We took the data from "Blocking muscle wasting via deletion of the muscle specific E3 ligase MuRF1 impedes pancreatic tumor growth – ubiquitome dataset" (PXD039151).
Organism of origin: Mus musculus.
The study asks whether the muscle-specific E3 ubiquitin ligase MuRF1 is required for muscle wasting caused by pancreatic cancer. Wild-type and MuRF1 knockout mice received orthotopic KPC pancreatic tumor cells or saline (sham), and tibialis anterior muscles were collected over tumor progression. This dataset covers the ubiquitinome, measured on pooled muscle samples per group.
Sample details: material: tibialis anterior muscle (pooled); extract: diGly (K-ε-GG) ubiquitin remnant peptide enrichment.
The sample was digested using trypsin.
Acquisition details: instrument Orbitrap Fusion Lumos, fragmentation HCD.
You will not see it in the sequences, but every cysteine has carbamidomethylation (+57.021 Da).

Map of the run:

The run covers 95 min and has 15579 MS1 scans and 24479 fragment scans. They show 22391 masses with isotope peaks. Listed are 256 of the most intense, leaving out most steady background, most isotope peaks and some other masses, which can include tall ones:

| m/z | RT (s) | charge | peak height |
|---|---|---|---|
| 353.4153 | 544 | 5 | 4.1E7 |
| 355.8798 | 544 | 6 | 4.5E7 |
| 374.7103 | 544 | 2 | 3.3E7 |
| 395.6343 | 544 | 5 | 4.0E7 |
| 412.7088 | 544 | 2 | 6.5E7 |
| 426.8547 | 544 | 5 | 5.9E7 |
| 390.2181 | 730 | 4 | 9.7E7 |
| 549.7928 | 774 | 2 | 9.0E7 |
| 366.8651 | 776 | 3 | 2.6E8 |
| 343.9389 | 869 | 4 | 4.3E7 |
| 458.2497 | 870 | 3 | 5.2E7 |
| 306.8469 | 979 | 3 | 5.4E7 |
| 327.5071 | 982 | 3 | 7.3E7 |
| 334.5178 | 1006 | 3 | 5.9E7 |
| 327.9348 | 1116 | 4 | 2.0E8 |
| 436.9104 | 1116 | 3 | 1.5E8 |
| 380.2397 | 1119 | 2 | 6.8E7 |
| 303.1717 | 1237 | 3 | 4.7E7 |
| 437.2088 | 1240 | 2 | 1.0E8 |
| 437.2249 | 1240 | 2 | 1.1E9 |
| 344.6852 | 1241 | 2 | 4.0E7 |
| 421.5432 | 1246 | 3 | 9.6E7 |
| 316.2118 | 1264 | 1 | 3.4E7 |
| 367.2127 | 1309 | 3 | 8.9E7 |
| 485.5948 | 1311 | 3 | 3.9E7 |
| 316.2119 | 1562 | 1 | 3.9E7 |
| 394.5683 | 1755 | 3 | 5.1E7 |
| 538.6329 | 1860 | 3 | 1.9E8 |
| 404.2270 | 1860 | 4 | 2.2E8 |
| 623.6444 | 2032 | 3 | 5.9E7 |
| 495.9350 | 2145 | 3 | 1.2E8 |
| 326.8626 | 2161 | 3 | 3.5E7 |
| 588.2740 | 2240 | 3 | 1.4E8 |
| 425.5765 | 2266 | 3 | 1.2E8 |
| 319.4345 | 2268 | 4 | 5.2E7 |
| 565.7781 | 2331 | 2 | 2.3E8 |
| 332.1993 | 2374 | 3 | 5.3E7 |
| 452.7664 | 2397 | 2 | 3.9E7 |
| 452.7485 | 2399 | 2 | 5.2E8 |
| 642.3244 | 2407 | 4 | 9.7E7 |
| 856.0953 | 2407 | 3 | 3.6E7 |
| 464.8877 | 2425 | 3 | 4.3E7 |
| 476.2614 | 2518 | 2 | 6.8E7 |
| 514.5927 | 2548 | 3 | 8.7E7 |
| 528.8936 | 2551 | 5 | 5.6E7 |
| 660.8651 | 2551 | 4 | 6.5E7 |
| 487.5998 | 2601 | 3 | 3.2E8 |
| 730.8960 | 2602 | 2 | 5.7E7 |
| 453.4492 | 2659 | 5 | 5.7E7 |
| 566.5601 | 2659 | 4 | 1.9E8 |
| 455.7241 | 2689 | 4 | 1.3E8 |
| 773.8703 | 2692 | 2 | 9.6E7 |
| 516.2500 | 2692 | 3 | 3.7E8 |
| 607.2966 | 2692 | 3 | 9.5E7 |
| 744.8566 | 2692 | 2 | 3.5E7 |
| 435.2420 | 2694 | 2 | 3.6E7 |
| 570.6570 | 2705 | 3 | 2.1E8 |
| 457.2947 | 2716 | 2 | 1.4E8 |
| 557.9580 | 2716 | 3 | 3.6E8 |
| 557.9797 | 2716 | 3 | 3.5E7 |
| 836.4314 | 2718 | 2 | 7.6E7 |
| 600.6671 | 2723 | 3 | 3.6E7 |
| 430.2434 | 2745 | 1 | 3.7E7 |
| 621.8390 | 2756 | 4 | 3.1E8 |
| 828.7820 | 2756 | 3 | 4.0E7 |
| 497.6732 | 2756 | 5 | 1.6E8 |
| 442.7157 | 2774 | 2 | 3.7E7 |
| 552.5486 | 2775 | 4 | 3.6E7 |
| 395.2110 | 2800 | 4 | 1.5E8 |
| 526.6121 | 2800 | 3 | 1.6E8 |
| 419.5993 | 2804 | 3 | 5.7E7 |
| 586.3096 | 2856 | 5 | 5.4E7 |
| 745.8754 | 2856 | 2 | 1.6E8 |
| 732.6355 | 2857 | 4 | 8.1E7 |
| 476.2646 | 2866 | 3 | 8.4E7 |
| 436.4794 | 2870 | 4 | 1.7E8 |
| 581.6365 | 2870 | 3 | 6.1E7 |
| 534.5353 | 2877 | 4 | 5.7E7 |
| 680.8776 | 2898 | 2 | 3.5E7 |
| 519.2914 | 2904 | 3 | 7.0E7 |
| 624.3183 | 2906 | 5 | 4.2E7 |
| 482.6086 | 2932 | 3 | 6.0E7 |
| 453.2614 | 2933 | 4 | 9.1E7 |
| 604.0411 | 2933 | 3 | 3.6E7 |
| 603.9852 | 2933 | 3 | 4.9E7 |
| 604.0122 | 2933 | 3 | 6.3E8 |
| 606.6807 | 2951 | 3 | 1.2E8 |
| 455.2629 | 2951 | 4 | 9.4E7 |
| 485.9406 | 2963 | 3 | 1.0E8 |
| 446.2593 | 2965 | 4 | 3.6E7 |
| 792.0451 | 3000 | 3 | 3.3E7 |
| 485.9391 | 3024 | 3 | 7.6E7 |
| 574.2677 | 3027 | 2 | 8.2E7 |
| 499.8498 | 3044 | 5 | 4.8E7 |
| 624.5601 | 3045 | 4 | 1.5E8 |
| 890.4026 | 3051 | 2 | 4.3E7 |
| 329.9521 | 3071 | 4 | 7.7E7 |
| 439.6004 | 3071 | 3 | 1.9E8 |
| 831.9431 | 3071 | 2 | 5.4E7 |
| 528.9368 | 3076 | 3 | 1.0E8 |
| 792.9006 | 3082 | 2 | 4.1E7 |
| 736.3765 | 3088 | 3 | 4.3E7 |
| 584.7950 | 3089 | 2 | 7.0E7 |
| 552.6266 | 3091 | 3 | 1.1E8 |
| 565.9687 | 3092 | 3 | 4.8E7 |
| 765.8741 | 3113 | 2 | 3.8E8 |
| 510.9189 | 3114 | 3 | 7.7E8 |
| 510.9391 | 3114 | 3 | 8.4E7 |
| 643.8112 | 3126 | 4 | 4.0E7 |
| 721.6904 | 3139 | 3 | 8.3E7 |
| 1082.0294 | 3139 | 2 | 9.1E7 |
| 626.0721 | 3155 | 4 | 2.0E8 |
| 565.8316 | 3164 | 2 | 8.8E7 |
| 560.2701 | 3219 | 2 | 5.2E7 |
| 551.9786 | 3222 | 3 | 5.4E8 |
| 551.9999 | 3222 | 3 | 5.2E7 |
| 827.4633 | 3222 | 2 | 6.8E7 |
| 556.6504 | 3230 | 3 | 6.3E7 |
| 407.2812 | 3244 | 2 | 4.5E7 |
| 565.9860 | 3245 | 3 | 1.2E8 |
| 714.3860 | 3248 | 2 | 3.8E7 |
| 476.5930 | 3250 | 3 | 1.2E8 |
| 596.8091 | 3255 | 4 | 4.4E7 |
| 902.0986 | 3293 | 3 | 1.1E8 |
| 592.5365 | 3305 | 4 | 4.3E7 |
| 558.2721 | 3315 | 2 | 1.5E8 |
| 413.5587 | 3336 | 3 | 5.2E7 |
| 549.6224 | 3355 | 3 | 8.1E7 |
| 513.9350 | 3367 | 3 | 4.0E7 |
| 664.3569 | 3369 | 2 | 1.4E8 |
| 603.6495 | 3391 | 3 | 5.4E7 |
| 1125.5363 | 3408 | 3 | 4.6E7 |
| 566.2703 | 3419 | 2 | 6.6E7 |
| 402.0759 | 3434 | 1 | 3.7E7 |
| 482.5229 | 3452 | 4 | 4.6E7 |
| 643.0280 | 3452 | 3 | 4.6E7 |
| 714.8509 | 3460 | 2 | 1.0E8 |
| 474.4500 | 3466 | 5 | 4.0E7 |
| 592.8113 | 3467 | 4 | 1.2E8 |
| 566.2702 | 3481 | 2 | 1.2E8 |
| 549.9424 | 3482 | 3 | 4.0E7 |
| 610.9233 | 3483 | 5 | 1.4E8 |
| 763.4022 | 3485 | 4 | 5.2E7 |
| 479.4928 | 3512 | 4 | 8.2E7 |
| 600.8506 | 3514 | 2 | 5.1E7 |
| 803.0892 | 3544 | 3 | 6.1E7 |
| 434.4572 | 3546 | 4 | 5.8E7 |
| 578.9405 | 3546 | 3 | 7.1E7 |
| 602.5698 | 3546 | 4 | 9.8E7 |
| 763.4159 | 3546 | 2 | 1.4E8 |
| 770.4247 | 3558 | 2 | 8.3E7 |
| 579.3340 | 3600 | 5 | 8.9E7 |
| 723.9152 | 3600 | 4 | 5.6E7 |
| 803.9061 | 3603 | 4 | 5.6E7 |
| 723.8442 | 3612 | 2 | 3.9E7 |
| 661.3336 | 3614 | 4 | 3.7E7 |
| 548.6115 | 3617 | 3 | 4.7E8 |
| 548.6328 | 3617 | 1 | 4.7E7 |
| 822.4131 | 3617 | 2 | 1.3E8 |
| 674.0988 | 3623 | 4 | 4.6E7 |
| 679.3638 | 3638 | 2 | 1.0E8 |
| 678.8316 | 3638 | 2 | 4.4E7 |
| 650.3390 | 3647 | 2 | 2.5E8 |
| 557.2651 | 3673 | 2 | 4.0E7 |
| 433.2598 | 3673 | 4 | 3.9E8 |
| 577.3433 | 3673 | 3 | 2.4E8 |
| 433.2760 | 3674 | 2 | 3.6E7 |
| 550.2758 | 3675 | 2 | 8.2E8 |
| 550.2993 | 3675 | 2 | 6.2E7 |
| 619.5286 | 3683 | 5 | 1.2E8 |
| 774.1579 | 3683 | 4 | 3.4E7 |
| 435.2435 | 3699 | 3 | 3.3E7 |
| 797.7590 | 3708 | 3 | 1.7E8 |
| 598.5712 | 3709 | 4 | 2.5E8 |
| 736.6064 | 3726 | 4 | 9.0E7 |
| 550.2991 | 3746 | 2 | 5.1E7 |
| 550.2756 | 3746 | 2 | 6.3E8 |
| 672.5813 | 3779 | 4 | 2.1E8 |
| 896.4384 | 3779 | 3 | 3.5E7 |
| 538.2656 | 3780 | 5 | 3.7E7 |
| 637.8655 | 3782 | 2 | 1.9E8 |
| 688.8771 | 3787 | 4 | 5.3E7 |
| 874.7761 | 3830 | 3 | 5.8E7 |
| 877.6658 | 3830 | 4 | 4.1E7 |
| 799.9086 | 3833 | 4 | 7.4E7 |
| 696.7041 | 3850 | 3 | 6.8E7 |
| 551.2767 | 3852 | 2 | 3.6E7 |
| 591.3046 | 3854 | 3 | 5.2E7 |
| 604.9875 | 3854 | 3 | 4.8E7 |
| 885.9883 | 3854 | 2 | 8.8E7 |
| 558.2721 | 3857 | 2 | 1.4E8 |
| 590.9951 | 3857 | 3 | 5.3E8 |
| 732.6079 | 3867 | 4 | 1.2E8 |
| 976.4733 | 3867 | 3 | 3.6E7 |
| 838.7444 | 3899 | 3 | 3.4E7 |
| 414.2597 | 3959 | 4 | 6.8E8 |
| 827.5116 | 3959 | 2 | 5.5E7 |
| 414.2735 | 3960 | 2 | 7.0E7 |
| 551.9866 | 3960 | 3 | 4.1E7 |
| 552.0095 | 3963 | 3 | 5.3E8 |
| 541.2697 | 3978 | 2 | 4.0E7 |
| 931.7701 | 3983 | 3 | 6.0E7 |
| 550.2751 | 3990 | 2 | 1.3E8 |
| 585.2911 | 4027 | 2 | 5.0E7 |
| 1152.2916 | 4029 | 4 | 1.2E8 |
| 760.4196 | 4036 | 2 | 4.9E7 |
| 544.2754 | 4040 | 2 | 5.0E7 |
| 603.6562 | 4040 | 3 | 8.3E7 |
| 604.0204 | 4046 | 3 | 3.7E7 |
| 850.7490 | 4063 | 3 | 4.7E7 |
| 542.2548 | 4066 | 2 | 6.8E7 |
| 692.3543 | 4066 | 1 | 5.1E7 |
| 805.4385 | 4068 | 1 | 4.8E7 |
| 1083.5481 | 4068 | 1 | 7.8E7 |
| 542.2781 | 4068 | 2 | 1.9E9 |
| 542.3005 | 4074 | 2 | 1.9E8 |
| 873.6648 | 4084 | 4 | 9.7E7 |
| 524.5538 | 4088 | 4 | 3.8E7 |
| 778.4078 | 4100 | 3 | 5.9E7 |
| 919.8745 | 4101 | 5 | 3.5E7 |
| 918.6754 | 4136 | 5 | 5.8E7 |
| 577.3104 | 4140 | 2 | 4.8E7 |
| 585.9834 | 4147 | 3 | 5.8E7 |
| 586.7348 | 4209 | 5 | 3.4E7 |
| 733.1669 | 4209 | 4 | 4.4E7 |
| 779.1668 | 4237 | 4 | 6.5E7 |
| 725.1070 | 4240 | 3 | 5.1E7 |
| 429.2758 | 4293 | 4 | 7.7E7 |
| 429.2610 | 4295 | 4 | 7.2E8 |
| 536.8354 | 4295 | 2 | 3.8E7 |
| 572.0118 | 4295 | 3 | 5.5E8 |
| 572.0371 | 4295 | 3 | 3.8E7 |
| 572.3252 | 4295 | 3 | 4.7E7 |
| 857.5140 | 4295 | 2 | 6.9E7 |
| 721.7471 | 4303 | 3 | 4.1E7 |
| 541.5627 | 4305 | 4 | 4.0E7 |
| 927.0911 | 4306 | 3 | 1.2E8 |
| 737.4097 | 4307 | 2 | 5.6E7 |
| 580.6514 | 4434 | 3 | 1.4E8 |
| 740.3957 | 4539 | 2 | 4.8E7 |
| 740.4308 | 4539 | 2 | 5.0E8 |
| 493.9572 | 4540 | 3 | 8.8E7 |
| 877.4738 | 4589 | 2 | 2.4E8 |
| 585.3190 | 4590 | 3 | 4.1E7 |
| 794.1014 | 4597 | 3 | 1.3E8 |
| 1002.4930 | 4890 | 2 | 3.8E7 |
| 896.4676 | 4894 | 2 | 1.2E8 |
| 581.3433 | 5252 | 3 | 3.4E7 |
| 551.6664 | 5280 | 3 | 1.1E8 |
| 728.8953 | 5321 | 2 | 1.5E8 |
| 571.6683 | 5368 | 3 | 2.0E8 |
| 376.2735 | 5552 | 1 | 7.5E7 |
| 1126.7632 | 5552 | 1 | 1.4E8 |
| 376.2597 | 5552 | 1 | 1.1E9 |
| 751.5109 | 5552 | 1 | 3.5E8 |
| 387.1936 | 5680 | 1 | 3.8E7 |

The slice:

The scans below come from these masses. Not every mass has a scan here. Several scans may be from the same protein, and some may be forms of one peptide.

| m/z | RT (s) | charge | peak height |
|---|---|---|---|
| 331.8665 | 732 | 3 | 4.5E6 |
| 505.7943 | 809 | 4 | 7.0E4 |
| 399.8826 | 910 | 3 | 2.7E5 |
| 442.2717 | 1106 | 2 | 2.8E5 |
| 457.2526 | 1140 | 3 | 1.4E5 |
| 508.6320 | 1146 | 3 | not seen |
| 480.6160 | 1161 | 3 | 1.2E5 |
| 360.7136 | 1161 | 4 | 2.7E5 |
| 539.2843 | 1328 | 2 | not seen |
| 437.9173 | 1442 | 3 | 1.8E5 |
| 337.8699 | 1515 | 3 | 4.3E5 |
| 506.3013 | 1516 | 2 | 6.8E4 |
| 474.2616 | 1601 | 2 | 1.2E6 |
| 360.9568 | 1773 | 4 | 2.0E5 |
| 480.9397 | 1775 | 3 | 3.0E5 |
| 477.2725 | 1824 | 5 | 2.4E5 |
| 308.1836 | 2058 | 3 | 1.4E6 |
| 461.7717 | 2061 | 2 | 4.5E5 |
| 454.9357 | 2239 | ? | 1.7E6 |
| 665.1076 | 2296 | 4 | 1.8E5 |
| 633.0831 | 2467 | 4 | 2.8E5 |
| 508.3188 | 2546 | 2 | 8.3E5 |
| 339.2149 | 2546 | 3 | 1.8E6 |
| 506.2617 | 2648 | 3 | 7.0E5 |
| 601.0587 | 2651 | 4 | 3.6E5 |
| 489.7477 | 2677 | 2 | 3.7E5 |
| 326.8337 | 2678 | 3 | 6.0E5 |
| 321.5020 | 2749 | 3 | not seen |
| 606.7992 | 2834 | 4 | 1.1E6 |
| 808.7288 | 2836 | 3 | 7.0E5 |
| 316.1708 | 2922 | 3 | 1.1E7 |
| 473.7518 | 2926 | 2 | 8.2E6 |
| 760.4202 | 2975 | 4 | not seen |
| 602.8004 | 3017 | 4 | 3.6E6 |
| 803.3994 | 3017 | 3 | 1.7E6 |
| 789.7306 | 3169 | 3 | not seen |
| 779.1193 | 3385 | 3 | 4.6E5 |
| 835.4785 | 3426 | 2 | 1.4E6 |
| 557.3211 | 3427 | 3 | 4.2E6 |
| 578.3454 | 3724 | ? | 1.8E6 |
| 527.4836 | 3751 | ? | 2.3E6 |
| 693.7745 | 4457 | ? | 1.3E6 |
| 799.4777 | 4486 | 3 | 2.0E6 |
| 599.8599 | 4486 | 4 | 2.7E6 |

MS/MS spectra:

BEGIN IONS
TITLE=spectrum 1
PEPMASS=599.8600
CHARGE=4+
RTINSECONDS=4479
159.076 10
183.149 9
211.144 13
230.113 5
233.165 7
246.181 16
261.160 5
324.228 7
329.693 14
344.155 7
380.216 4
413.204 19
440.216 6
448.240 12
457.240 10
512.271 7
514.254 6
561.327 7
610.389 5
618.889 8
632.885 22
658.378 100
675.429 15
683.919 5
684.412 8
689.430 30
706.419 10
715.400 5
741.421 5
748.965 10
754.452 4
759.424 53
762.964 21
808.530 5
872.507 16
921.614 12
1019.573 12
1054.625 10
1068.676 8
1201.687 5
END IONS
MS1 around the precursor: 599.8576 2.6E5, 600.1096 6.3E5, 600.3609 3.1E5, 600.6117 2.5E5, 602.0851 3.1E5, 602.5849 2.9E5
Matched peaks: b2 159.076; int(LP-CO) 183.149; int(LP) 211.144; b3 230.113; int(IF-CO) 233.165; y2 246.181; int(IF) 261.160; int(LPL) 324.228; y6++ 329.693; b4 344.155; y7++ 380.216; int(PLSD) 413.204; b5-NH3 440.216; y4 448.240; b5 457.240; int(PLSDV) 512.271; y5 561.327; b12++ 632.885; y6 658.378; b7 684.412; b13++ 689.430; y7-H2O 741.421; b14-NH3++ 754.452; y7 759.424; b14++ 762.964; y8 872.507; y9 1019.573; b10 1054.625
Possible identities:
  SAANLKVKELPLIFITPLSDVK 0.99
From: Titin (Ttn, A2ASS6)

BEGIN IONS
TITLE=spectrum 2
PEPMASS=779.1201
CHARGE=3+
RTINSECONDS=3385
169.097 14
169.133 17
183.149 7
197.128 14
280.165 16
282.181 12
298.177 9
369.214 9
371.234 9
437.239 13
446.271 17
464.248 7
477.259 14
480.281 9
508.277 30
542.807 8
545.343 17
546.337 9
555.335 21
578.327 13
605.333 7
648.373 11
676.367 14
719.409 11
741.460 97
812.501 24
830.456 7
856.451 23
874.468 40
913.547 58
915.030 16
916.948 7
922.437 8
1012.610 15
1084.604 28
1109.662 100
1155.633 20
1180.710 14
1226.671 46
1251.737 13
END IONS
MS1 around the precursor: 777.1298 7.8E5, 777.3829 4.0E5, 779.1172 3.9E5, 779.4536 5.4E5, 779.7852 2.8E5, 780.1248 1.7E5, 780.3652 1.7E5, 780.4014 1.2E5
Matched peaks: b2 169.097; int(PV-CO) 169.133; int(PV) 197.128; int(PVT-H2O) 280.165; int(PIA) 282.181; int(PVT) 298.177; int(APVT) 369.214; y6++ 371.234; int(PPIE) 437.239; y3 446.271; int(PAPTP) 464.248; a5 480.281; b5 508.277; y4 545.343; y10-H2O++ 546.337; y10++ 555.335; b6 605.333; a7 648.373; b7 676.367; y6 741.460; y7 812.501; b9-H2O 856.451; b9 874.468; y8 913.547; y9 1012.610; b11 1084.604; y10 1109.662; b12 1155.633; y11 1180.710; b13 1226.671; y12 1251.737
Possible identities:
  APPIEPAPTPIAAPVTAPVVGK(+114.04)K 0.98
From: Titin (Ttn, A2ASS6)

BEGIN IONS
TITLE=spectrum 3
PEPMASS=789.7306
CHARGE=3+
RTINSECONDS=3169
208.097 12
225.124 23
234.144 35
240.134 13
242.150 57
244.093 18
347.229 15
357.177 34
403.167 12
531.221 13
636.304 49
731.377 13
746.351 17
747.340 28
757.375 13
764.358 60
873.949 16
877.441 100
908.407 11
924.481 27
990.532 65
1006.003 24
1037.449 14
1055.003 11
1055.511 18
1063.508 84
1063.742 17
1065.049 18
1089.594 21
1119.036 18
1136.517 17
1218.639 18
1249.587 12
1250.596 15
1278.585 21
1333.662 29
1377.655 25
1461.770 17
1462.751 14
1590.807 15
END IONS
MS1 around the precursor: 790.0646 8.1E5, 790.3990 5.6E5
Matched peaks: b2-NH3 225.124; y2 234.144; b2 242.150; int(QD) 244.093; y3 347.229; b3 357.177; int(CEI) 403.167; int(LQCE) 531.221; y5 636.304; y12++ 731.377; y6-H2O 746.351; y6-NH3 747.340; y6 764.358; y15++ 873.949; y7 877.441; y16++ 924.481; y8 990.532; y17++ 1006.003; y18-NH3++ 1055.003; y18-NH3++ isotope 1055.511; y18++ 1063.508; y9 1089.594; y19-NH3++ 1119.036; y10 1218.639; a11 1250.596; b11 1278.585; y11 1333.662; b12 1377.655; y12 1461.770; y13 1590.807
Possible identities:
  LQDYTGVEKDEVILQCEISK 0.99
From: Titin (Ttn, A2ASS6)

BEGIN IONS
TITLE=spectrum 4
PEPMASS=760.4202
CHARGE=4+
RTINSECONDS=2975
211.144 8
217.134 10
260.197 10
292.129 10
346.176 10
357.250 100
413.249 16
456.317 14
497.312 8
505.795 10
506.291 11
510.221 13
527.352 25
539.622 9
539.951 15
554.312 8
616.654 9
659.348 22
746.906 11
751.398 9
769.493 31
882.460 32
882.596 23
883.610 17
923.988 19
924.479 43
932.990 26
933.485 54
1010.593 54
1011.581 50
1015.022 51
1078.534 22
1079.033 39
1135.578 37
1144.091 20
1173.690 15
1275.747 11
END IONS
Matched peaks: int(PL) 211.144; y2 260.197; int(YQ) 292.129; int(PFT) 346.176; y3 357.250; int(K(+114.04)AV) 413.249; y4 456.317; y8-NH3++ 497.312; b10++ 505.795; int(PPDEA) 510.221; y5 527.352; b16+++ 539.622; b11++ 554.312; b15-H2O++ 751.398; y6 769.493; b17++ 882.460; b18-H2O++ 923.988; b18-NH3++ 924.479; b18++ 932.990; b18++ isotope 933.485; b10 1010.593; b20++ 1078.534; b20++ isotope 1079.033; y9 1173.690
Possible identities:
  KLRPGSGGEKPPDEAPFTYQLK(+114.04)AVPLK at M+1 0.90
From: Titin (Ttn, A2ASS6)

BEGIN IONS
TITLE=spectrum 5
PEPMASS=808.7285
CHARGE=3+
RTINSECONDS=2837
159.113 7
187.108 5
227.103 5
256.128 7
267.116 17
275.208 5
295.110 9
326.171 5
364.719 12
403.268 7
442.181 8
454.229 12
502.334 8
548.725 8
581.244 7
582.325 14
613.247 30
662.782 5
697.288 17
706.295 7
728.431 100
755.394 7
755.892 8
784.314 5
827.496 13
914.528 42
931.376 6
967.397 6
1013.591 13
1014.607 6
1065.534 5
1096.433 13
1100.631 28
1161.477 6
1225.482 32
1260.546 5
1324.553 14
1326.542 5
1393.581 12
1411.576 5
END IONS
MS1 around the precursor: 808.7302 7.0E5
Matched peaks: int(VS-CO) 159.113; int(VS) 187.108; int(PE) 227.103; a2 267.116; y2 275.208; b2 295.110; int(VPE) 326.171; y6++ 364.719; y3 403.268; b3 442.181; int(PEVQ) 454.229; y4 502.334; b9++ 548.725; int(PEVQK) 582.325; b10++ 613.247; b11++ 662.782; b12-H2O++ 697.288; b12++ 706.295; y6 728.431; y7 827.496; y8 914.528; b8 967.397; y9 1013.591; y19++ 1065.534; b9 1096.433; y10 1100.631; b10-CH4SO 1161.477; b10 1225.482; b11-CH4SO 1260.546; b11 1324.553; b12-H2O 1393.581; b12 1411.576
Possible identities:
  M(+15.99)FFASHTEEEVSVSVPEVQKK 0.99
From: Titin (Ttn, A2ASS6)

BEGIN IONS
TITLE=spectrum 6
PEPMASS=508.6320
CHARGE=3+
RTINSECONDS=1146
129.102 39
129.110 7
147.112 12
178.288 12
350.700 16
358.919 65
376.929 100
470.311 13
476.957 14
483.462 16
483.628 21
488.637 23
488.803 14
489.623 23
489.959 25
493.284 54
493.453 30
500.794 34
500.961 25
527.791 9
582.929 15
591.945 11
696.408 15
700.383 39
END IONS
Matched peaks: y1-H2O 129.102; y1 147.112; y6++ 350.700; b3 470.311; y9++ 527.791; b5 696.408; y6 700.383
Possible identities:
  K(+114.04)KVPEKPEVVEK 0.65
  KK(+114.04)VPEKPEVVEK 0.25
The doubt is over which residue is modified.
From: Titin (Ttn, A2ASS6)

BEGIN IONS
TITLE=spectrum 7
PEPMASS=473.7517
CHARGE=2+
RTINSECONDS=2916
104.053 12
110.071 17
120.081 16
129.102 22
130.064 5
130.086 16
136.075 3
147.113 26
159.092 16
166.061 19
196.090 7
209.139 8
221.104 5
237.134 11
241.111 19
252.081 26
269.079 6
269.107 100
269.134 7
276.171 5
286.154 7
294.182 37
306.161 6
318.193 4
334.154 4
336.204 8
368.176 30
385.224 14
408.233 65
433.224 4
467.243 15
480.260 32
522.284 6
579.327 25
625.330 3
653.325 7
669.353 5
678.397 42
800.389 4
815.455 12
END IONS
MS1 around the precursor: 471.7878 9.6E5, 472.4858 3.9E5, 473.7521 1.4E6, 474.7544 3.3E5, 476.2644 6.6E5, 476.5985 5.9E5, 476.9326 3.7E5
Matched peaks: immonium M 104.053; immonium H 110.071; immonium F 120.081; y1-H2O 129.102; y1-NH3 130.086; y1 147.113; immonium W 159.092; int(HV-CO) 209.139; int(HV) 237.134; a2 241.111; b2 269.107; y2-H2O 276.171; int(VW) 286.154; y2 294.182; int(WF-CO) 306.161; int(WF) 334.154; int(HVV) 336.204; b3 368.176; int(VVW) 385.224; y6++ 408.233; int(VWF) 433.224; b4 467.243; y3 480.260; int(HVVW) 522.284; y4 579.327; a5 625.330; b5 653.325; y5 678.397; b6 800.389; y6 815.455
Possible identities:
  MHVVWFK 0.99
From: Titin (Ttn, A2ASS6)

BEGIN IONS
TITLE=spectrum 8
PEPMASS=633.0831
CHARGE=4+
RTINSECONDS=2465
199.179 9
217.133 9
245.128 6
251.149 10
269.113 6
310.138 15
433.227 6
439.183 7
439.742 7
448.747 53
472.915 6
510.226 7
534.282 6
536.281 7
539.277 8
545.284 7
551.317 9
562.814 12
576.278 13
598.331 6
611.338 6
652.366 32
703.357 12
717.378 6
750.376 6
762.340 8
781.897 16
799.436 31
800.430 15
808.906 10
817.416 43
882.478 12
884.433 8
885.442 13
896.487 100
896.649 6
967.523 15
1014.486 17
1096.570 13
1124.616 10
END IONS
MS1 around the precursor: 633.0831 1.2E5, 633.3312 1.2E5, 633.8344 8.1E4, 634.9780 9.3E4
Matched peaks: int(PF-CO) 217.133; int(PF) 245.128; int(PPD) 310.138; b9-NH3++ 433.227; int(PPDE) 439.183; y7-H2O++ 439.742; y7++ 448.747; b15+++ 545.284; y4 551.317; b10++ 562.814; b11++ 611.338; y5 652.366; y12++ 703.357; b13++ 717.378; b14++ 781.897; y6 799.436; b15-NH3++ 808.906; b15++ 817.416; b9 882.478; y7 896.487; y8 967.523; y9 1096.570; b10 1124.616
Possible identities:
  KLRPGSGGEK(+114.04)PPDEAPFTYQLK 0.90
From: Titin (Ttn, A2ASS6)

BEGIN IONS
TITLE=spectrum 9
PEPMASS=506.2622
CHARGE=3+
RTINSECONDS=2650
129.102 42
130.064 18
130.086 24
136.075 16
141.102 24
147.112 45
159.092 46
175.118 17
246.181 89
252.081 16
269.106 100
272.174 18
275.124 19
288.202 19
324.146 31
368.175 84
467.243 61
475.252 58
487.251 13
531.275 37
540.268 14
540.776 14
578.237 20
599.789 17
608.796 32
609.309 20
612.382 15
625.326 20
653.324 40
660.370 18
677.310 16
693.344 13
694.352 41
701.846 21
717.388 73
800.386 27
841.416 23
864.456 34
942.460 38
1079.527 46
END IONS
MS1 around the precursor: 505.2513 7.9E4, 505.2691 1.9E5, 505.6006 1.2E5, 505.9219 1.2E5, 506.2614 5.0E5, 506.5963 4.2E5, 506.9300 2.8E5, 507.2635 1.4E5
Against scan 7, the neutral mass is about 570.28 Da heavier. Recurring here: that scan's b2, b3, b4, b5, b6 and y1. Shifted by that mass: that scan's y2 to 864.456 (y6 here).
Matched peaks: y1-H2O 129.102; y1-NH3 130.086; y1 147.112; immonium W 159.092; y2 246.181; b2 269.106; b3 368.175; b4 467.243; y4 475.252; a5 625.326; b5 653.324; y5 717.388; b6 800.386; y6 864.456
Possible identities:
  MHVVWFK(+114.04)NDVK 0.99
From: Titin (Ttn, A2ASS6)

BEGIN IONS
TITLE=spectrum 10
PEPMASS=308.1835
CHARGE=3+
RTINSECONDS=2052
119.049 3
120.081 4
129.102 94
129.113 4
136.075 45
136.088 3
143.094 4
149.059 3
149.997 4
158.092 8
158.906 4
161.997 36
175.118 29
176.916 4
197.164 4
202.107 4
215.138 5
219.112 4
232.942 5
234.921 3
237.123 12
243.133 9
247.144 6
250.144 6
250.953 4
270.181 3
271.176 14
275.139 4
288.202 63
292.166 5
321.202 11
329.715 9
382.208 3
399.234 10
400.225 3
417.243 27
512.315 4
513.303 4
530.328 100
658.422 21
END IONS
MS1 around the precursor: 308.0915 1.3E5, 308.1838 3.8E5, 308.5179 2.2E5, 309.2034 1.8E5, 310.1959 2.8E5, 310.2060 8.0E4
Matched peaks: immonium R 129.113; immonium Y 136.075; y1-NH3 158.092; y1 175.118; int(LE-CO) 215.138; a2 237.123; int(LE) 243.133; y2-NH3 271.176; y2 288.202; int(YK) 292.166; y5-NH3++ 321.202; y5++ 329.715; y3-H2O 399.234; y3 417.243; y4-H2O 512.315; y4-NH3 513.303; y4 530.328; y5 658.422
Possible identities:
  TYKLEIR 0.99
From: Titin (Ttn, A2ASS6)

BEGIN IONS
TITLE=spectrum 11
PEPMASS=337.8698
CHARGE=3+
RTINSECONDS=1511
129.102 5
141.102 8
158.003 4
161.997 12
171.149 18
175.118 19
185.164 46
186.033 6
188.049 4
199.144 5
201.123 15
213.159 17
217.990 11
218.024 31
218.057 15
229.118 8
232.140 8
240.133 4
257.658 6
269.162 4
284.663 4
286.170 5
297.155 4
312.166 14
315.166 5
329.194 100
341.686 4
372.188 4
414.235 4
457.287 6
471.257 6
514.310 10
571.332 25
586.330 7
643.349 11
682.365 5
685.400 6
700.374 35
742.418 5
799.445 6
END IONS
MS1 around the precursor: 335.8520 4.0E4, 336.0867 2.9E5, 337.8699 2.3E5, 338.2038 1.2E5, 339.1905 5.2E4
Matched peaks: int(VV-CO) 171.149; y1 175.118; a2 185.164; int(VV) 199.144; int(VE-CO) 201.123; b2 213.159; int(VE) 229.118; y2 232.140; y4++ 286.170; y3-NH3 312.166; y3 329.194; y5-H2O++ 341.686; int(EK(+114.04)) 372.188; int(VEK(+114.04)) 471.257; y4 571.332; y5-H2O 682.365; y5 700.374; y6 799.445
Possible identities:
  IVVEK(+114.04)PGR 0.99
From: Titin (Ttn, A2ASS6)

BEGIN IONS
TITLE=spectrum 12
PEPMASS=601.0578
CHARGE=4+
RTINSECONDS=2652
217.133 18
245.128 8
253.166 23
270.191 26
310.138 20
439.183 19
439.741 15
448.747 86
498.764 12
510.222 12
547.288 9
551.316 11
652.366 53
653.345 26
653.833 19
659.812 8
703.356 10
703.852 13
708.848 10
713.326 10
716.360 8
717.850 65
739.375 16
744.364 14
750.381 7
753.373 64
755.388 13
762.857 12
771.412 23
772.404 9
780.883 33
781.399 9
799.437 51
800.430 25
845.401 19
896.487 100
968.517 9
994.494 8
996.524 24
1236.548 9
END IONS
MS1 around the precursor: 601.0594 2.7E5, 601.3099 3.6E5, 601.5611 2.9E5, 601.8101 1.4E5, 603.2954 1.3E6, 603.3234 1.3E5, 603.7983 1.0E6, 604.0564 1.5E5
Against scan 8, the neutral mass is about 128.10 Da lighter. The peaks in common include that scan's y4, y5, y6, y7, y7++ and y12++. Shifted by that mass, divided by the ion's charge: scan 8's b10 to 996.524 (b9 here), b10++ to 498.764 (b9++ here), b11++ to 547.288 (b10++ here), b14++ to 717.850 (b13++ here), b15++ to 753.373 (b14++ here).
Matched peaks: int(PF-CO) 217.133; int(PF) 245.128; b2-NH3 253.166; b2 270.191; int(PPD) 310.138; int(PPDE) 439.183; y7-H2O++ 439.741; y7++ 448.747; b9++ 498.764; int(PPDEA) 510.222; b10++ 547.288; y4 551.316; y5 652.366; y12++ 703.356; y12++ isotope 703.852; b13-H2O++ 708.848; b13++ 717.850; b14-H2O++ 744.364; int(PFTYQL) 750.381; b14++ 753.373; y6 799.437; y7 896.487; b9 996.524
Possible identities:
  LRPGSGGEK(+114.04)PPDEAPFTYQLK 0.90
From: Titin (Ttn, A2ASS6)

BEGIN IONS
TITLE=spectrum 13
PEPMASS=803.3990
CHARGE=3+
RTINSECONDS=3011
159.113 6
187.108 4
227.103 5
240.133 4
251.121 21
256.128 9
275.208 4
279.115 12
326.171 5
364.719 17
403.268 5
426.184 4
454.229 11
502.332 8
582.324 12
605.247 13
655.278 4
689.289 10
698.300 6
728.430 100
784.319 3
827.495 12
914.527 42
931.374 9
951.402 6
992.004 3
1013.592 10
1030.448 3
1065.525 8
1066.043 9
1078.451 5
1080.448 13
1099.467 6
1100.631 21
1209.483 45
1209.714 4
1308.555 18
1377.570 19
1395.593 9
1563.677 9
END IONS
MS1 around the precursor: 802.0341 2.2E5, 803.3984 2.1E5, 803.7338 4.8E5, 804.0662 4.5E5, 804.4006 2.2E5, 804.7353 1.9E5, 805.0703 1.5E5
Against scan 5, the neutral mass is about 15.99 Da lighter. Recurring here: that scan's y4, y6, y6++, y7, y8, y9, y10 and y19++. Moved by the same mass: that scan's b2 to 279.115, b3 to 426.184, b8 to 951.402, b9 to 1080.448, b10 to 1209.483.
Matched peaks: int(VS-CO) 159.113; int(VS) 187.108; int(PE) 227.103; a2 251.121; y2 275.208; b2 279.115; int(VPE) 326.171; y6++ 364.719; y3 403.268; b3 426.184; int(PEVQ) 454.229; y4 502.332; int(PEVQK) 582.324; b10++ 605.247; b12-H2O++ 689.289; b12++ 698.300; y6 728.430; y7 827.495; y8 914.527; b8 951.402; y18++ 992.004; y9 1013.592; y19++ 1065.525; b9 1080.448; y10 1100.631; b10 1209.483; b11 1308.555; b12-H2O 1377.570; b12 1395.593; b14-H2O 1563.677
Possible identities:
  MFFASHTEEEVSVSVPEVQKK 0.99
From: Titin (Ttn, A2ASS6)

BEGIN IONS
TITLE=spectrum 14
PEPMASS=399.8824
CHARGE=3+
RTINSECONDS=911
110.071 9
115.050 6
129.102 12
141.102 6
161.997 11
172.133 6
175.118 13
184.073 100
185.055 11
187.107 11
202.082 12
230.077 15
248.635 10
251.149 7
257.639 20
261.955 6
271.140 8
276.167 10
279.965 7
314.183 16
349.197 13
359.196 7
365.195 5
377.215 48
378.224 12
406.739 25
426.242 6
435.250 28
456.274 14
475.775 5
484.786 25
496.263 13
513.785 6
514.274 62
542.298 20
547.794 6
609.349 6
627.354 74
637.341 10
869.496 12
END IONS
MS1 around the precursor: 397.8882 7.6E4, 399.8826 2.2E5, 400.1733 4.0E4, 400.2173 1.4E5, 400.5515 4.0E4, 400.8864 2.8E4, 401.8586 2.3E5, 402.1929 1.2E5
Matched peaks: immonium H 110.071; y1 175.118; a2 202.082; b2 230.077; y4-H2O++ 248.635; int(LH) 251.149; y4++ 257.639; y2 276.167; y5++ 314.183; y3 377.215; y6-H2O++ 426.242; y6++ 435.250; y7-H2O++ 475.775; y7++ 484.786; y4-H2O 496.263; y4 514.274; y8++ 542.298; y5-H2O 609.349; y5 627.354; y6 869.496
Possible identities:
  NDVK(+114.04)LHTTR 0.99
From: Titin (Ttn, A2ASS6)

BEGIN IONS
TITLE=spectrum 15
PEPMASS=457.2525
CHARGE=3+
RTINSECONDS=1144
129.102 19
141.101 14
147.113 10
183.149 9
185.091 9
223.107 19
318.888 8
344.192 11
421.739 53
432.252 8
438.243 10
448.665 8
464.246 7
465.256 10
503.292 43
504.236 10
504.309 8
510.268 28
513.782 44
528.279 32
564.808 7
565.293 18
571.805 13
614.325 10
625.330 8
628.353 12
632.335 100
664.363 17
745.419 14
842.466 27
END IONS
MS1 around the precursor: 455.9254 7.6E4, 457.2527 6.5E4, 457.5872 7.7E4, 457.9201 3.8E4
Matched peaks: y1-H2O 129.102; y1 147.113; int(PS) 185.091; b2 344.192; y7++ 421.739; y3 432.252; y8++ 465.256; y4 503.292; b4-H2O 510.268; y9++ 513.782; b4 528.279; y5-H2O 614.325; b5 625.330; y5 632.335; y6 745.419; y7 842.466
Possible identities:
  K(+114.04)TPSPIEAERK 0.99
From: Titin (Ttn, A2ASS6)

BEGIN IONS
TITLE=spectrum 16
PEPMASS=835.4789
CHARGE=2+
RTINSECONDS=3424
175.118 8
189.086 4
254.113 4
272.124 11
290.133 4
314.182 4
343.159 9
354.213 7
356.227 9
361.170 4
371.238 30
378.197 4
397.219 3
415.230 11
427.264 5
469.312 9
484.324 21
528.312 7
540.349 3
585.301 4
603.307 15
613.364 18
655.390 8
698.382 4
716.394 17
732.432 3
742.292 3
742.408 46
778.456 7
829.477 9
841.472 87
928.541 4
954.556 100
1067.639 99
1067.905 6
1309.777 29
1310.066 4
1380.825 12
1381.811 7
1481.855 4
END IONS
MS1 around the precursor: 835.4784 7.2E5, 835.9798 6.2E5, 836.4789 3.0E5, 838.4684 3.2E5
Matched peaks: y1 175.118; b2 189.086; b3-H2O 272.124; b3 290.133; int(AK(+114.04)) 314.182; b4-H2O 343.159; y3-NH3 354.213; int(K(+114.04)L) 356.227; b4 361.170; y3 371.238; int(TAK(+114.04)-H2O) 397.219; int(TAK(+114.04)) 415.230; int(AK(+114.04)L) 427.264; int(K(+114.04)LI) 469.312; y4 484.324; int(TAK(+114.04)L) 528.312; int(AK(+114.04)LI) 540.349; b5-H2O 585.301; b5 603.307; y5 613.364; y10++ 655.390; b6-H2O 698.382; b6 716.394; y12-H2O++ 732.432; y6 742.408; b7 829.477; y7 841.472; b8 928.541; y8 954.556; y9 1067.639; y10 1309.777; y11 1380.825; y12 1481.855
Possible identities:
  TSTAK(+114.04)LIVEELPVR 0.99
From: Titin (Ttn, A2ASS6)

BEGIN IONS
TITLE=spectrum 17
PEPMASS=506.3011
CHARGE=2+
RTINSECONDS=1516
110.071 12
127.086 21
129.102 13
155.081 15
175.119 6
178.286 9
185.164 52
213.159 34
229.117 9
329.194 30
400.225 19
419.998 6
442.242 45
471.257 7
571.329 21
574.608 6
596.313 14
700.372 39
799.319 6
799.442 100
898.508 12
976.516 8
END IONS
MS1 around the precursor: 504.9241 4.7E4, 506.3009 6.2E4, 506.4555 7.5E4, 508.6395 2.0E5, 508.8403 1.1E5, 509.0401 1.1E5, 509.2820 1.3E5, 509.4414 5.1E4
Same neutral mass as scan 11, at another charge and at about the same time. Recurring here: that scan's b2, y1, y3, y4, y5 and y6.
Matched peaks: int(PG-CO) 127.086; int(PG) 155.081; y1 175.119; a2 185.164; b2 213.159; int(VE) 229.117; y3 329.194; y6++ 400.225; int(VEK(+114.04)) 471.257; y4 571.329; y5 700.372; y6 799.442; y7 898.508
Possible identities:
  IVVEK(+114.04)PGR 0.99
From: Titin (Ttn, A2ASS6)

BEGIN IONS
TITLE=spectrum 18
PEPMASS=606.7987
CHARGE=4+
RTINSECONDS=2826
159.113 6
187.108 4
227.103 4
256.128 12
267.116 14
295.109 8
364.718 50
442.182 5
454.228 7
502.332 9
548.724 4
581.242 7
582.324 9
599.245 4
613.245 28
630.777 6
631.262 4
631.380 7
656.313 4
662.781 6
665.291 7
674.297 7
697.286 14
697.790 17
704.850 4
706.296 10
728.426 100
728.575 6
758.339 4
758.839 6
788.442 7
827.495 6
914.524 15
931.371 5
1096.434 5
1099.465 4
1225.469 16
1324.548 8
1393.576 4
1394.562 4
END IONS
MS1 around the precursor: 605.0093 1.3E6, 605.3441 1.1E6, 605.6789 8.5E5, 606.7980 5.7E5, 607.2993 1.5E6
Same neutral mass as scan 5, in a different charge state and at about the same time. The peaks in common include scan 5's b11, b11++, b12++, y4, y6, y6++, y7 and y8.
Matched peaks: int(VS-CO) 159.113; int(VS) 187.108; int(PE) 227.103; a2 267.116; b2 295.109; y6++ 364.718; b3 442.182; int(PEVQ) 454.228; y4 502.332; b9++ 548.724; int(PEVQK) 582.324; b10++ 613.245; y5 631.380; b11++ 662.781; b12-H2O++ 697.286; b12-H2O++ isotope 697.790; b12++ 706.296; y6 728.426; y7 827.495; y8 914.524; b9 1096.434; b10 1225.469; b11 1324.548; b12-H2O 1393.576
Possible identities:
  M(+15.99)FFASHTEEEVSVSVPEVQKK 0.99
From: Titin (Ttn, A2ASS6)

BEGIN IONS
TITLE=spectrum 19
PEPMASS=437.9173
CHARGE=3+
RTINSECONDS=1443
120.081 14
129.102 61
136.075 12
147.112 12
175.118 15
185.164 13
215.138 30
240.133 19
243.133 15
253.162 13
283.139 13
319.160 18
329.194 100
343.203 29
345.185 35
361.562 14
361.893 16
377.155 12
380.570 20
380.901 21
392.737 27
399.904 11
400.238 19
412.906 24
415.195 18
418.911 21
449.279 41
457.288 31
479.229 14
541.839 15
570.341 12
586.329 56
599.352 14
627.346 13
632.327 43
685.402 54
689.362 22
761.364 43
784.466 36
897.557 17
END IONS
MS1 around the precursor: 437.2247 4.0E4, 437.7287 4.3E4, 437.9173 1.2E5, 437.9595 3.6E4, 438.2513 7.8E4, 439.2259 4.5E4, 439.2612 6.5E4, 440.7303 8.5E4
Matched peaks: y1 175.118; y3 329.194; y6++ 343.203; y9+++ 380.570; y9+++ isotope 380.901; y7++ 392.737; b3 415.195; y8++ 449.279; y4 457.288; y9++ 570.341; y5 586.329; a5 599.352; b5 627.346; y6 685.402; y7 784.466; y8 897.557
Possible identities:
  DGK(+114.04)IVVEKPGR 0.99
From: Titin (Ttn, A2ASS6)

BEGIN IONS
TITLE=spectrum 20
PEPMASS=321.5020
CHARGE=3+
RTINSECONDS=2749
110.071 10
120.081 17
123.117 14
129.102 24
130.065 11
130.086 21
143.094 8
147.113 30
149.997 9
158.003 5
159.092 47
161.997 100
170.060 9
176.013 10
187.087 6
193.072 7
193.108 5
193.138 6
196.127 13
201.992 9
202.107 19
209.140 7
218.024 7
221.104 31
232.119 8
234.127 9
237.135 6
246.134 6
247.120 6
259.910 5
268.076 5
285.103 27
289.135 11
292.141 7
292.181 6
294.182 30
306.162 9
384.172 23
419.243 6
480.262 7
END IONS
Compared with scan 7, this peptide measures about 16.00 Da heavier. Recurring here: scan 7's y1, y2 and y3. Shifted by that mass: that scan's b2 to 285.103, b3 to 384.172.
Matched peaks: immonium H 110.071; immonium F 120.081; y1-H2O 129.102; y1-NH3 130.086; y1 147.113; immonium W 159.092; b2-CH4SO 221.104; y3-NH3++ 232.119; b2 285.103; y2 294.182; b3 384.172; b4-CH4SO 419.243; y3 480.262
Possible identities:
  M(+15.99)HVVWFK 0.99
From: Titin (Ttn, A2ASS6)

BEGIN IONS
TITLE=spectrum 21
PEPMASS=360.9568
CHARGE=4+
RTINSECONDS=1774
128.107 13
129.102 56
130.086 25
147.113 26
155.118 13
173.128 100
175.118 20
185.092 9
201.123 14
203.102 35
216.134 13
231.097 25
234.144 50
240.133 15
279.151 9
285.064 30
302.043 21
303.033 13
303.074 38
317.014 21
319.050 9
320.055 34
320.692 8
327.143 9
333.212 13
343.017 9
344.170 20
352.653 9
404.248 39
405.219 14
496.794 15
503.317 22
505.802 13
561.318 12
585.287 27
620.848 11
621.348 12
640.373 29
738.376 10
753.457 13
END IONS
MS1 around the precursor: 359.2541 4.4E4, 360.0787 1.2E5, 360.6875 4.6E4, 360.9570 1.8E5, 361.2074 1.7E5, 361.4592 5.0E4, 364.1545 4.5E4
Matched peaks: y1-H2O 129.102; y1-NH3 130.086; y1 147.113; a2 173.128; b2 201.123; int(TE-CO) 203.102; y2-H2O 216.134; int(TE) 231.097; y2 234.144; y6++ 320.692; y3 333.212; y4 404.248; y9-H2O++ 496.794; y5 503.317; y9++ 505.802; y10-H2O++ 561.318; y11++ 620.848; y11++ isotope 621.348; y6 640.373; y7 753.457
Possible identities:
  TVTEEKIHVAVSK 0.99
From: Titin (Ttn, A2ASS6)

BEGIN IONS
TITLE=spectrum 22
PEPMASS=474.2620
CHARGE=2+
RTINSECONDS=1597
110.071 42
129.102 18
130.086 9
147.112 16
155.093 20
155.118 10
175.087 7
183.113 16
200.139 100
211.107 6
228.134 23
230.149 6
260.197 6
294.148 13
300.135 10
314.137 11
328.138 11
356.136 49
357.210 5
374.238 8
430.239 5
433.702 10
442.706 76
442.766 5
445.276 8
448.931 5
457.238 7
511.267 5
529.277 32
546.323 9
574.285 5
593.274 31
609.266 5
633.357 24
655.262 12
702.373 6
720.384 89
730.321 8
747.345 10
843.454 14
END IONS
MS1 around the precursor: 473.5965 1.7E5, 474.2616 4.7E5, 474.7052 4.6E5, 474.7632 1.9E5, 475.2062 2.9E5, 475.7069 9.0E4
Matched peaks: y1-H2O 129.102; y1-NH3 130.086; y1 147.112; a2 200.139; b2-NH3 211.107; b2 228.134; y2 260.197; y3-NH3 357.210; y3 374.238; y4 445.276; y5 546.323; b6 574.285; y6 633.357; y7-H2O 702.373; y7 720.384
Possible identities:
  NLSSTANLK 0.99
From: Titin (Ttn, A2ASS6)

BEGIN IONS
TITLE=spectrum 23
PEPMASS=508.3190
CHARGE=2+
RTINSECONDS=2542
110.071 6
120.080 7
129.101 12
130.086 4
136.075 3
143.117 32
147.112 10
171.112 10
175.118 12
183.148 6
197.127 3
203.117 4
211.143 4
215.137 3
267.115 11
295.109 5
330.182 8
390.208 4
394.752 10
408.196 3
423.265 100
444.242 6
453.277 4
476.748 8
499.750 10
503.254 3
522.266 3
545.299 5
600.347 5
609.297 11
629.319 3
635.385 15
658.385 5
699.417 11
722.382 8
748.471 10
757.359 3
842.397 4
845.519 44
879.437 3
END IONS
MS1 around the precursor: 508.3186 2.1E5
Matched peaks: immonium F 120.080; y1-H2O 129.101; y1-NH3 130.086; a2 143.117; y1 147.112; b2 171.112; int(PL-CO) 183.148; int(VP) 197.127; int(PL) 211.143; y6++ 423.265; int(PLK(+114.04)) 453.277; int(PLK(+114.04)F) 600.347; y4 635.385; int(PLK(+114.04)FV) 699.417; y5 748.471; y6 845.519
Possible identities:
  AVPLK(+114.04)FVK 0.99
From: Titin (Ttn, A2ASS6)

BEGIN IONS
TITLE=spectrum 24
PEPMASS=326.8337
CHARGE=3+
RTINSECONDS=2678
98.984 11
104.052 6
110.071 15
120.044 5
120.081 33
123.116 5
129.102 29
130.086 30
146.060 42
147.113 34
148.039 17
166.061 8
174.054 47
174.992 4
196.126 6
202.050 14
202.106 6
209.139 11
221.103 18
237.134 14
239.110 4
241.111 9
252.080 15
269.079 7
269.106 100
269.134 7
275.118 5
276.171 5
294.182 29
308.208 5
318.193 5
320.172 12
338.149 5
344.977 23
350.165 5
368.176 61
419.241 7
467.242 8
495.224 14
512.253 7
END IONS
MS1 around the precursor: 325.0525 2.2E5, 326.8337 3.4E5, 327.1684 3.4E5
Compared with scan 7, the neutral mass is about 31.99 Da heavier. Recurring here: scan 7's b2, b3, b4, y1 and y2. Shifted by that mass: scan 7's y3 to 512.253.
Matched peaks: immonium M 104.052; immonium H 110.071; immonium F 120.081; y1-H2O 129.102; y1-NH3 130.086; y1 147.113; int(HV-CO) 209.139; int(HV) 237.134; a2 241.111; b2 269.106; y2-H2O 276.171; y2 294.182; b3-H2O 350.165; b3 368.176; b4 467.242; y3-NH3 495.224; y3 512.253
Possible identities:
  MHVVW(+31.99)FK 0.90
From: Titin (Ttn, A2ASS6)

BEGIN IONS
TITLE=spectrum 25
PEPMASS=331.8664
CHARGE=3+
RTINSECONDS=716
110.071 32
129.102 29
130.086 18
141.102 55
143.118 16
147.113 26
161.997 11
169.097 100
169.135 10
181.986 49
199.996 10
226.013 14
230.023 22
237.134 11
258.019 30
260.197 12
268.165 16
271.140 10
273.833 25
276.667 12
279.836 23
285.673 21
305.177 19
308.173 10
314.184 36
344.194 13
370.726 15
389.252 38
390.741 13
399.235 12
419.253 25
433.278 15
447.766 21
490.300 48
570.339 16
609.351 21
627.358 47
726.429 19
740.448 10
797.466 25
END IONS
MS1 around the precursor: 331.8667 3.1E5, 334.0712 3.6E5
Matched peaks: immonium H 110.071; y1-H2O 129.102; y1-NH3 130.086; int(PA-CO) 141.102; y1 147.113; int(PA) 169.097; a2 169.135; int(VH) 237.134; b3 268.165; y4-H2O++ 305.177; int(AVH) 308.173; y4++ 314.184; int(TK(+114.04)) 344.194; y2 389.252; y6++ 399.235; y7++ 447.766; y3 490.300; y4-H2O 609.351; y4 627.358; y5 726.429; y6 797.466
Possible identities:
  VPAVHTK(+114.04)K 0.99
From: Titin (Ttn, A2ASS6)

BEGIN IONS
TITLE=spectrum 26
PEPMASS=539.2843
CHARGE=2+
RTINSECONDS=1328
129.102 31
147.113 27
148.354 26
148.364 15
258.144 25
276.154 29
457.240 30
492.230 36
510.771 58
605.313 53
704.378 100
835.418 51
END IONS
Matched peaks: y1-H2O 129.102; y1 147.113; y2-H2O 258.144; y2 276.154; y4 492.230; y5 605.313; y6 704.378; y7 835.418
Possible identities:
  K(+114.04)MVISEEK 0.99
From: Titin (Ttn, A2ASS6)

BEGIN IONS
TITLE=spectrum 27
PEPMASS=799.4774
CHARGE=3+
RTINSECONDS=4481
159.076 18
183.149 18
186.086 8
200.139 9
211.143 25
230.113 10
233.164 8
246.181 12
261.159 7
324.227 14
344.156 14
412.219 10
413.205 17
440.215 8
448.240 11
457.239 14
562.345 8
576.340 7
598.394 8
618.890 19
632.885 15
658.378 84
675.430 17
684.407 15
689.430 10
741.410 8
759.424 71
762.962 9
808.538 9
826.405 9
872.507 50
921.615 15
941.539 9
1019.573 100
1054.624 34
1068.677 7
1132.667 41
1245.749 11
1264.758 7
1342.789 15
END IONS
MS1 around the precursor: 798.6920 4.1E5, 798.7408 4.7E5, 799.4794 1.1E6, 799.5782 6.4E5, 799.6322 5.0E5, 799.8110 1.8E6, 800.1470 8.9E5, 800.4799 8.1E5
Same neutral mass as scan 1, in a different charge state and at about the same time. Recurring here: that scan's b13++, b14++, y2, y4, y6, y7, y8 and y9.
Matched peaks: b2 159.076; int(LP-CO) 183.149; int(AN) 186.086; int(LP) 211.143; b3 230.113; int(IF-CO) 233.164; y2 246.181; int(IF) 261.159; int(LPL) 324.227; b4 344.156; int(PLSD) 413.205; b5-NH3 440.215; y4 448.240; b5 457.239; b11++ 576.340; b12++ 632.885; y6 658.378; b7 684.407; b13++ 689.430; y7-H2O 741.410; y7 759.424; b14++ 762.962; y8 872.507; b9 941.539; y9 1019.573; b10 1054.624; y10 1132.667; y11 1245.749; b12 1264.758; y12 1342.789
Possible identities:
  SAANLKVKELPLIFITPLSDVK 0.99
From: Titin (Ttn, A2ASS6)

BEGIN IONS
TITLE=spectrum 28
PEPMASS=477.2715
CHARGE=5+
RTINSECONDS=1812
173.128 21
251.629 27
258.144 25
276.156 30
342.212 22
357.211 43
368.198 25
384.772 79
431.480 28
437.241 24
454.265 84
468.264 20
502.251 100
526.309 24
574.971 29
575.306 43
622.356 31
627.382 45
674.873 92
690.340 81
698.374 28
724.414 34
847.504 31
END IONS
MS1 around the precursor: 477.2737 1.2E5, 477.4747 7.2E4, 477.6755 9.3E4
Matched peaks: y4++ 251.629; y2-H2O 258.144; y2 276.156; int(K(+114.04)V) 342.212; b3 357.211; b4-NH3 437.241; b4 454.265; b8++ 468.264; y4 502.251; y9++ 526.309; b6 622.356; y12++ 674.873; y6 698.374; y13++ 724.414
Possible identities:
  KVEPPAAK(+114.04)VPEAPKKPVPEEK 0.90
From: Titin (Ttn, A2ASS6)

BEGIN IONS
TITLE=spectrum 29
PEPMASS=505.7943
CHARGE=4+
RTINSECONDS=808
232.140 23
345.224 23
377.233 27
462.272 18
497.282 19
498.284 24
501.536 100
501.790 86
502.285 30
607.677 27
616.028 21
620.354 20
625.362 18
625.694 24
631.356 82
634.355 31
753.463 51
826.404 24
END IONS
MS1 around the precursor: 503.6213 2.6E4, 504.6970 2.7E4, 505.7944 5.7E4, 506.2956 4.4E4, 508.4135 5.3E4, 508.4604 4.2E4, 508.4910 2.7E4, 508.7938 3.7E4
Matched peaks: b7++ 377.233; y13+++ 498.284; precursor-NH3++++ 501.536; precursor-NH3++++ isotope 501.790; y16+++ 607.677; b6 625.362; y17+++ 631.356; b12++ 634.355; b7 753.463
Possible identities:
  KAEAKPKDEAAKPK(+114.04)GPIK 0.80
  KAEAKPKDEAAKPKGPIK(+114.04) 0.05
The doubt is over which residue is modified.
From: Titin (Ttn, A2ASS6)

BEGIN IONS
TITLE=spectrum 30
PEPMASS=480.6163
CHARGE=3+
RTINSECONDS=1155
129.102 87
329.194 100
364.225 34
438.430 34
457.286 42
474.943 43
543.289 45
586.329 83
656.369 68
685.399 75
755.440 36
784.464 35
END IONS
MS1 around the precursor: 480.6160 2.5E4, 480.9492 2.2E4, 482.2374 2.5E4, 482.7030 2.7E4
Compared with scan 19, this peptide measures about 128.10 Da heavier. Shared peaks include that scan's y3, y4, y5, y6 and y7. Moved by the same mass: scan 19's b3 to 543.289 (b4 here), b5 to 755.440 (b6 here).
Matched peaks: y3 329.194; y4 457.286; precursor-NH3+++ 474.943; b4 543.289; y5 586.329; b5 656.369; y6 685.399; b6 755.440; y7 784.464
Possible identities:
  KDGK(+114.04)IVVEKPGR 0.98
From: Titin (Ttn, A2ASS6)

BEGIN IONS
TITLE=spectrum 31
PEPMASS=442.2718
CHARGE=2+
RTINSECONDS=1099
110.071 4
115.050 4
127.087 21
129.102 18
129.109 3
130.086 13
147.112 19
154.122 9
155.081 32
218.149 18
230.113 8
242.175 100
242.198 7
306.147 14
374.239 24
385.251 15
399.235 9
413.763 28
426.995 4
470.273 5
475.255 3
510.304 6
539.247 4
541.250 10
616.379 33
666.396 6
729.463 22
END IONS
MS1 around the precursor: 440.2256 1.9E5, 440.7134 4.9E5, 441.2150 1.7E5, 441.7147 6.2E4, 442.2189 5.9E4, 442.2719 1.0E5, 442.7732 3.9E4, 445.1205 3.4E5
Matched peaks: a2 127.087; y1-H2O 129.102; y1-NH3 130.086; y1 147.112; b2 155.081; y2 218.149; y4 374.239; int(K(+114.04)GV) 399.235; y7++ 413.763; int(K(+114.04)GVA) 470.273; b4 510.304; y5 616.379; b6 666.396; y6 729.463
Possible identities:
  GPIK(+114.04)GVAK 0.99
From: Titin (Ttn, A2ASS6)

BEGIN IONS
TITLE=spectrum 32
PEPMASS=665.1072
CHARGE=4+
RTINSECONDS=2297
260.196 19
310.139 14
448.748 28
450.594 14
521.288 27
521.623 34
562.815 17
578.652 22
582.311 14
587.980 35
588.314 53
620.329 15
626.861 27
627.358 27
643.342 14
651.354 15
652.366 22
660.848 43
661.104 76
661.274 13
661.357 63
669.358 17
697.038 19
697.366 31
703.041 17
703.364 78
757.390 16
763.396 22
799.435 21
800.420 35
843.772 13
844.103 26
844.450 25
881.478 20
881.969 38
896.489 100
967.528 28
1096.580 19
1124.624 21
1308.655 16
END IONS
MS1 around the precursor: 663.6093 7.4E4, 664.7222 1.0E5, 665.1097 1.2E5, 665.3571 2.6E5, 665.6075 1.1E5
Relative to scan 8, this peptide measures about 128.10 Da heavier. The peaks in common include that scan's y5, y6, y7, y7++, y8, y9 and y12++. Shifted by that mass, divided by the ion's charge: scan 8's b10++ to 626.861 (b11++ here), b15++ to 881.478 (b16++ here), b15+++ to 587.980 (b16+++ here).
Matched peaks: y2 260.196; int(PPD) 310.139; y7++ 448.748; b12+++ 450.594; b14+++ 521.288; b14+++ isotope 521.623; b10++ 562.815; b16+++ 587.980; b16+++ isotope 588.314; b17+++ 620.329; b11++ 626.861; b11++ isotope 627.358; y5 652.366; precursor-NH3++++ 660.848; precursor-NH3++++ isotope 661.104; precursor-NH3++++ 2nd isotope 661.357; b18+++ 669.358; b19+++ 703.041; y12++ 703.364; b20+++ 757.390; y6 799.435; b16++ 881.478; y7 896.489; y8 967.528; y9 1096.580; b10 1124.624; y11 1308.655
Possible identities:
  K(+114.04)KLRPGSGGEKPPDEAPFTYQLK 0.55
  KK(+114.04)LRPGSGGEKPPDEAPFTYQLK 0.40
The doubt is over which residue is modified.
From: Titin (Ttn, A2ASS6)

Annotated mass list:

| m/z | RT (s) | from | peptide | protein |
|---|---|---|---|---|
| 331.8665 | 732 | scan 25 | VPAVHTK(+114.04)K | Ttn |
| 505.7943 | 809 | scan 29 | KAEAKPKDEAAKPK(+114.04)GPIK (site uncertain) | Ttn |
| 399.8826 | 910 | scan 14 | NDVK(+114.04)LHTTR | Ttn |
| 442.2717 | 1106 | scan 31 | GPIK(+114.04)GVAK | Ttn |
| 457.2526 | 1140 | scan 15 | K(+114.04)TPSPIEAERK | Ttn |
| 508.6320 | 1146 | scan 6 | K(+114.04)KVPEKPEVVEK (site uncertain) | Ttn |
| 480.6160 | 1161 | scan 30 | KDGK(+114.04)IVVEKPGR | Ttn |
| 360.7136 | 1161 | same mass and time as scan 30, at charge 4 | KDGK(+114.04)IVVEKPGR | Ttn |
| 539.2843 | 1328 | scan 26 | K(+114.04)MVISEEK | Ttn |
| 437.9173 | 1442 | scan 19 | DGK(+114.04)IVVEKPGR | Ttn |
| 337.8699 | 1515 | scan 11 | IVVEK(+114.04)PGR | Ttn |
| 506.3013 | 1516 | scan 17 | IVVEK(+114.04)PGR | Ttn |
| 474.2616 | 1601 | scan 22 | NLSSTANLK | Ttn |
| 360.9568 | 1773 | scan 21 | TVTEEKIHVAVSK | Ttn |
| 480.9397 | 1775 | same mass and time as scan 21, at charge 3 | TVTEEKIHVAVSK | Ttn |
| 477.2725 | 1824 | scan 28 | KVEPPAAK(+114.04)VPEAPKKPVPEEK | Ttn |
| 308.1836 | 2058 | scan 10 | TYKLEIR | Ttn |
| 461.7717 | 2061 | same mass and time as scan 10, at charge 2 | TYKLEIR | Ttn |
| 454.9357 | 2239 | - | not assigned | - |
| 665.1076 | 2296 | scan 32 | K(+114.04)KLRPGSGGEKPPDEAPFTYQLK (site uncertain) | Ttn |
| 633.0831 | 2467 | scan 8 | KLRPGSGGEK(+114.04)PPDEAPFTYQLK | Ttn |
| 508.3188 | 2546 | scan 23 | AVPLK(+114.04)FVK | Ttn |
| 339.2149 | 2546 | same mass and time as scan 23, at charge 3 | AVPLK(+114.04)FVK | Ttn |
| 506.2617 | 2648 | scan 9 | MHVVWFK(+114.04)NDVK | Ttn |
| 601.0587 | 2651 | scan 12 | LRPGSGGEK(+114.04)PPDEAPFTYQLK | Ttn |
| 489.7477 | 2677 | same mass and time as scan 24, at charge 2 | MHVVW(+31.99)FK | Ttn |
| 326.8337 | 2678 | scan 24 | MHVVW(+31.99)FK | Ttn |
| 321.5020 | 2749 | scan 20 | M(+15.99)HVVWFK | Ttn |
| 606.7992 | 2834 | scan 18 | M(+15.99)FFASHTEEEVSVSVPEVQKK | Ttn |
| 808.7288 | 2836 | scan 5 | M(+15.99)FFASHTEEEVSVSVPEVQKK | Ttn |
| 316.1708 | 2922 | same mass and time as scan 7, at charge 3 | MHVVWFK | Ttn |
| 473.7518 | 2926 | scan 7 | MHVVWFK | Ttn |
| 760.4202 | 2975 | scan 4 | KLRPGSGGEKPPDEAPFTYQLK(+114.04)AVPLK at M+1 | Ttn |
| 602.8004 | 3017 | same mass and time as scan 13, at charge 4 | MFFASHTEEEVSVSVPEVQKK | Ttn |
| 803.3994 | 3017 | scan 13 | MFFASHTEEEVSVSVPEVQKK | Ttn |
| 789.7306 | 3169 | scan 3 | LQDYTGVEKDEVILQCEISK | Ttn |
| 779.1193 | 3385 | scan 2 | APPIEPAPTPIAAPVTAPVVGK(+114.04)K | Ttn |
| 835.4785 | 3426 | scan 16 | TSTAK(+114.04)LIVEELPVR | Ttn |
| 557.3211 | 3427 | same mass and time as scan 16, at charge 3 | TSTAK(+114.04)LIVEELPVR | Ttn |
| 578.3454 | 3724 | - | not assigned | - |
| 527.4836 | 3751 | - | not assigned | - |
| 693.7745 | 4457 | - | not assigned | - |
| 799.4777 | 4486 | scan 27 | SAANLKVKELPLIFITPLSDVK | Ttn |
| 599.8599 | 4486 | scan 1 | SAANLKVKELPLIFITPLSDVK | Ttn |

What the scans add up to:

- Scans 1, 2, 3, 4, 5, 6, 7, 8, 9, 10, 11, 12, 13, 14, 15, 16, 17, 18, 19, 20, 21, 22, 23, 24, 25, 26, 27, 28, 29, 30, 31 and 32: 26 peptides of Titin (Ttn, A2ASS6). These scans cover residues 10118-10166, 10194-10214, 12697-12708, 12824-12908, 12989-13002, 13035-13046, 13391-13406, 13416-13422, 13438-13446, 13618-13639 and 13813-13832 of its 35213 residues.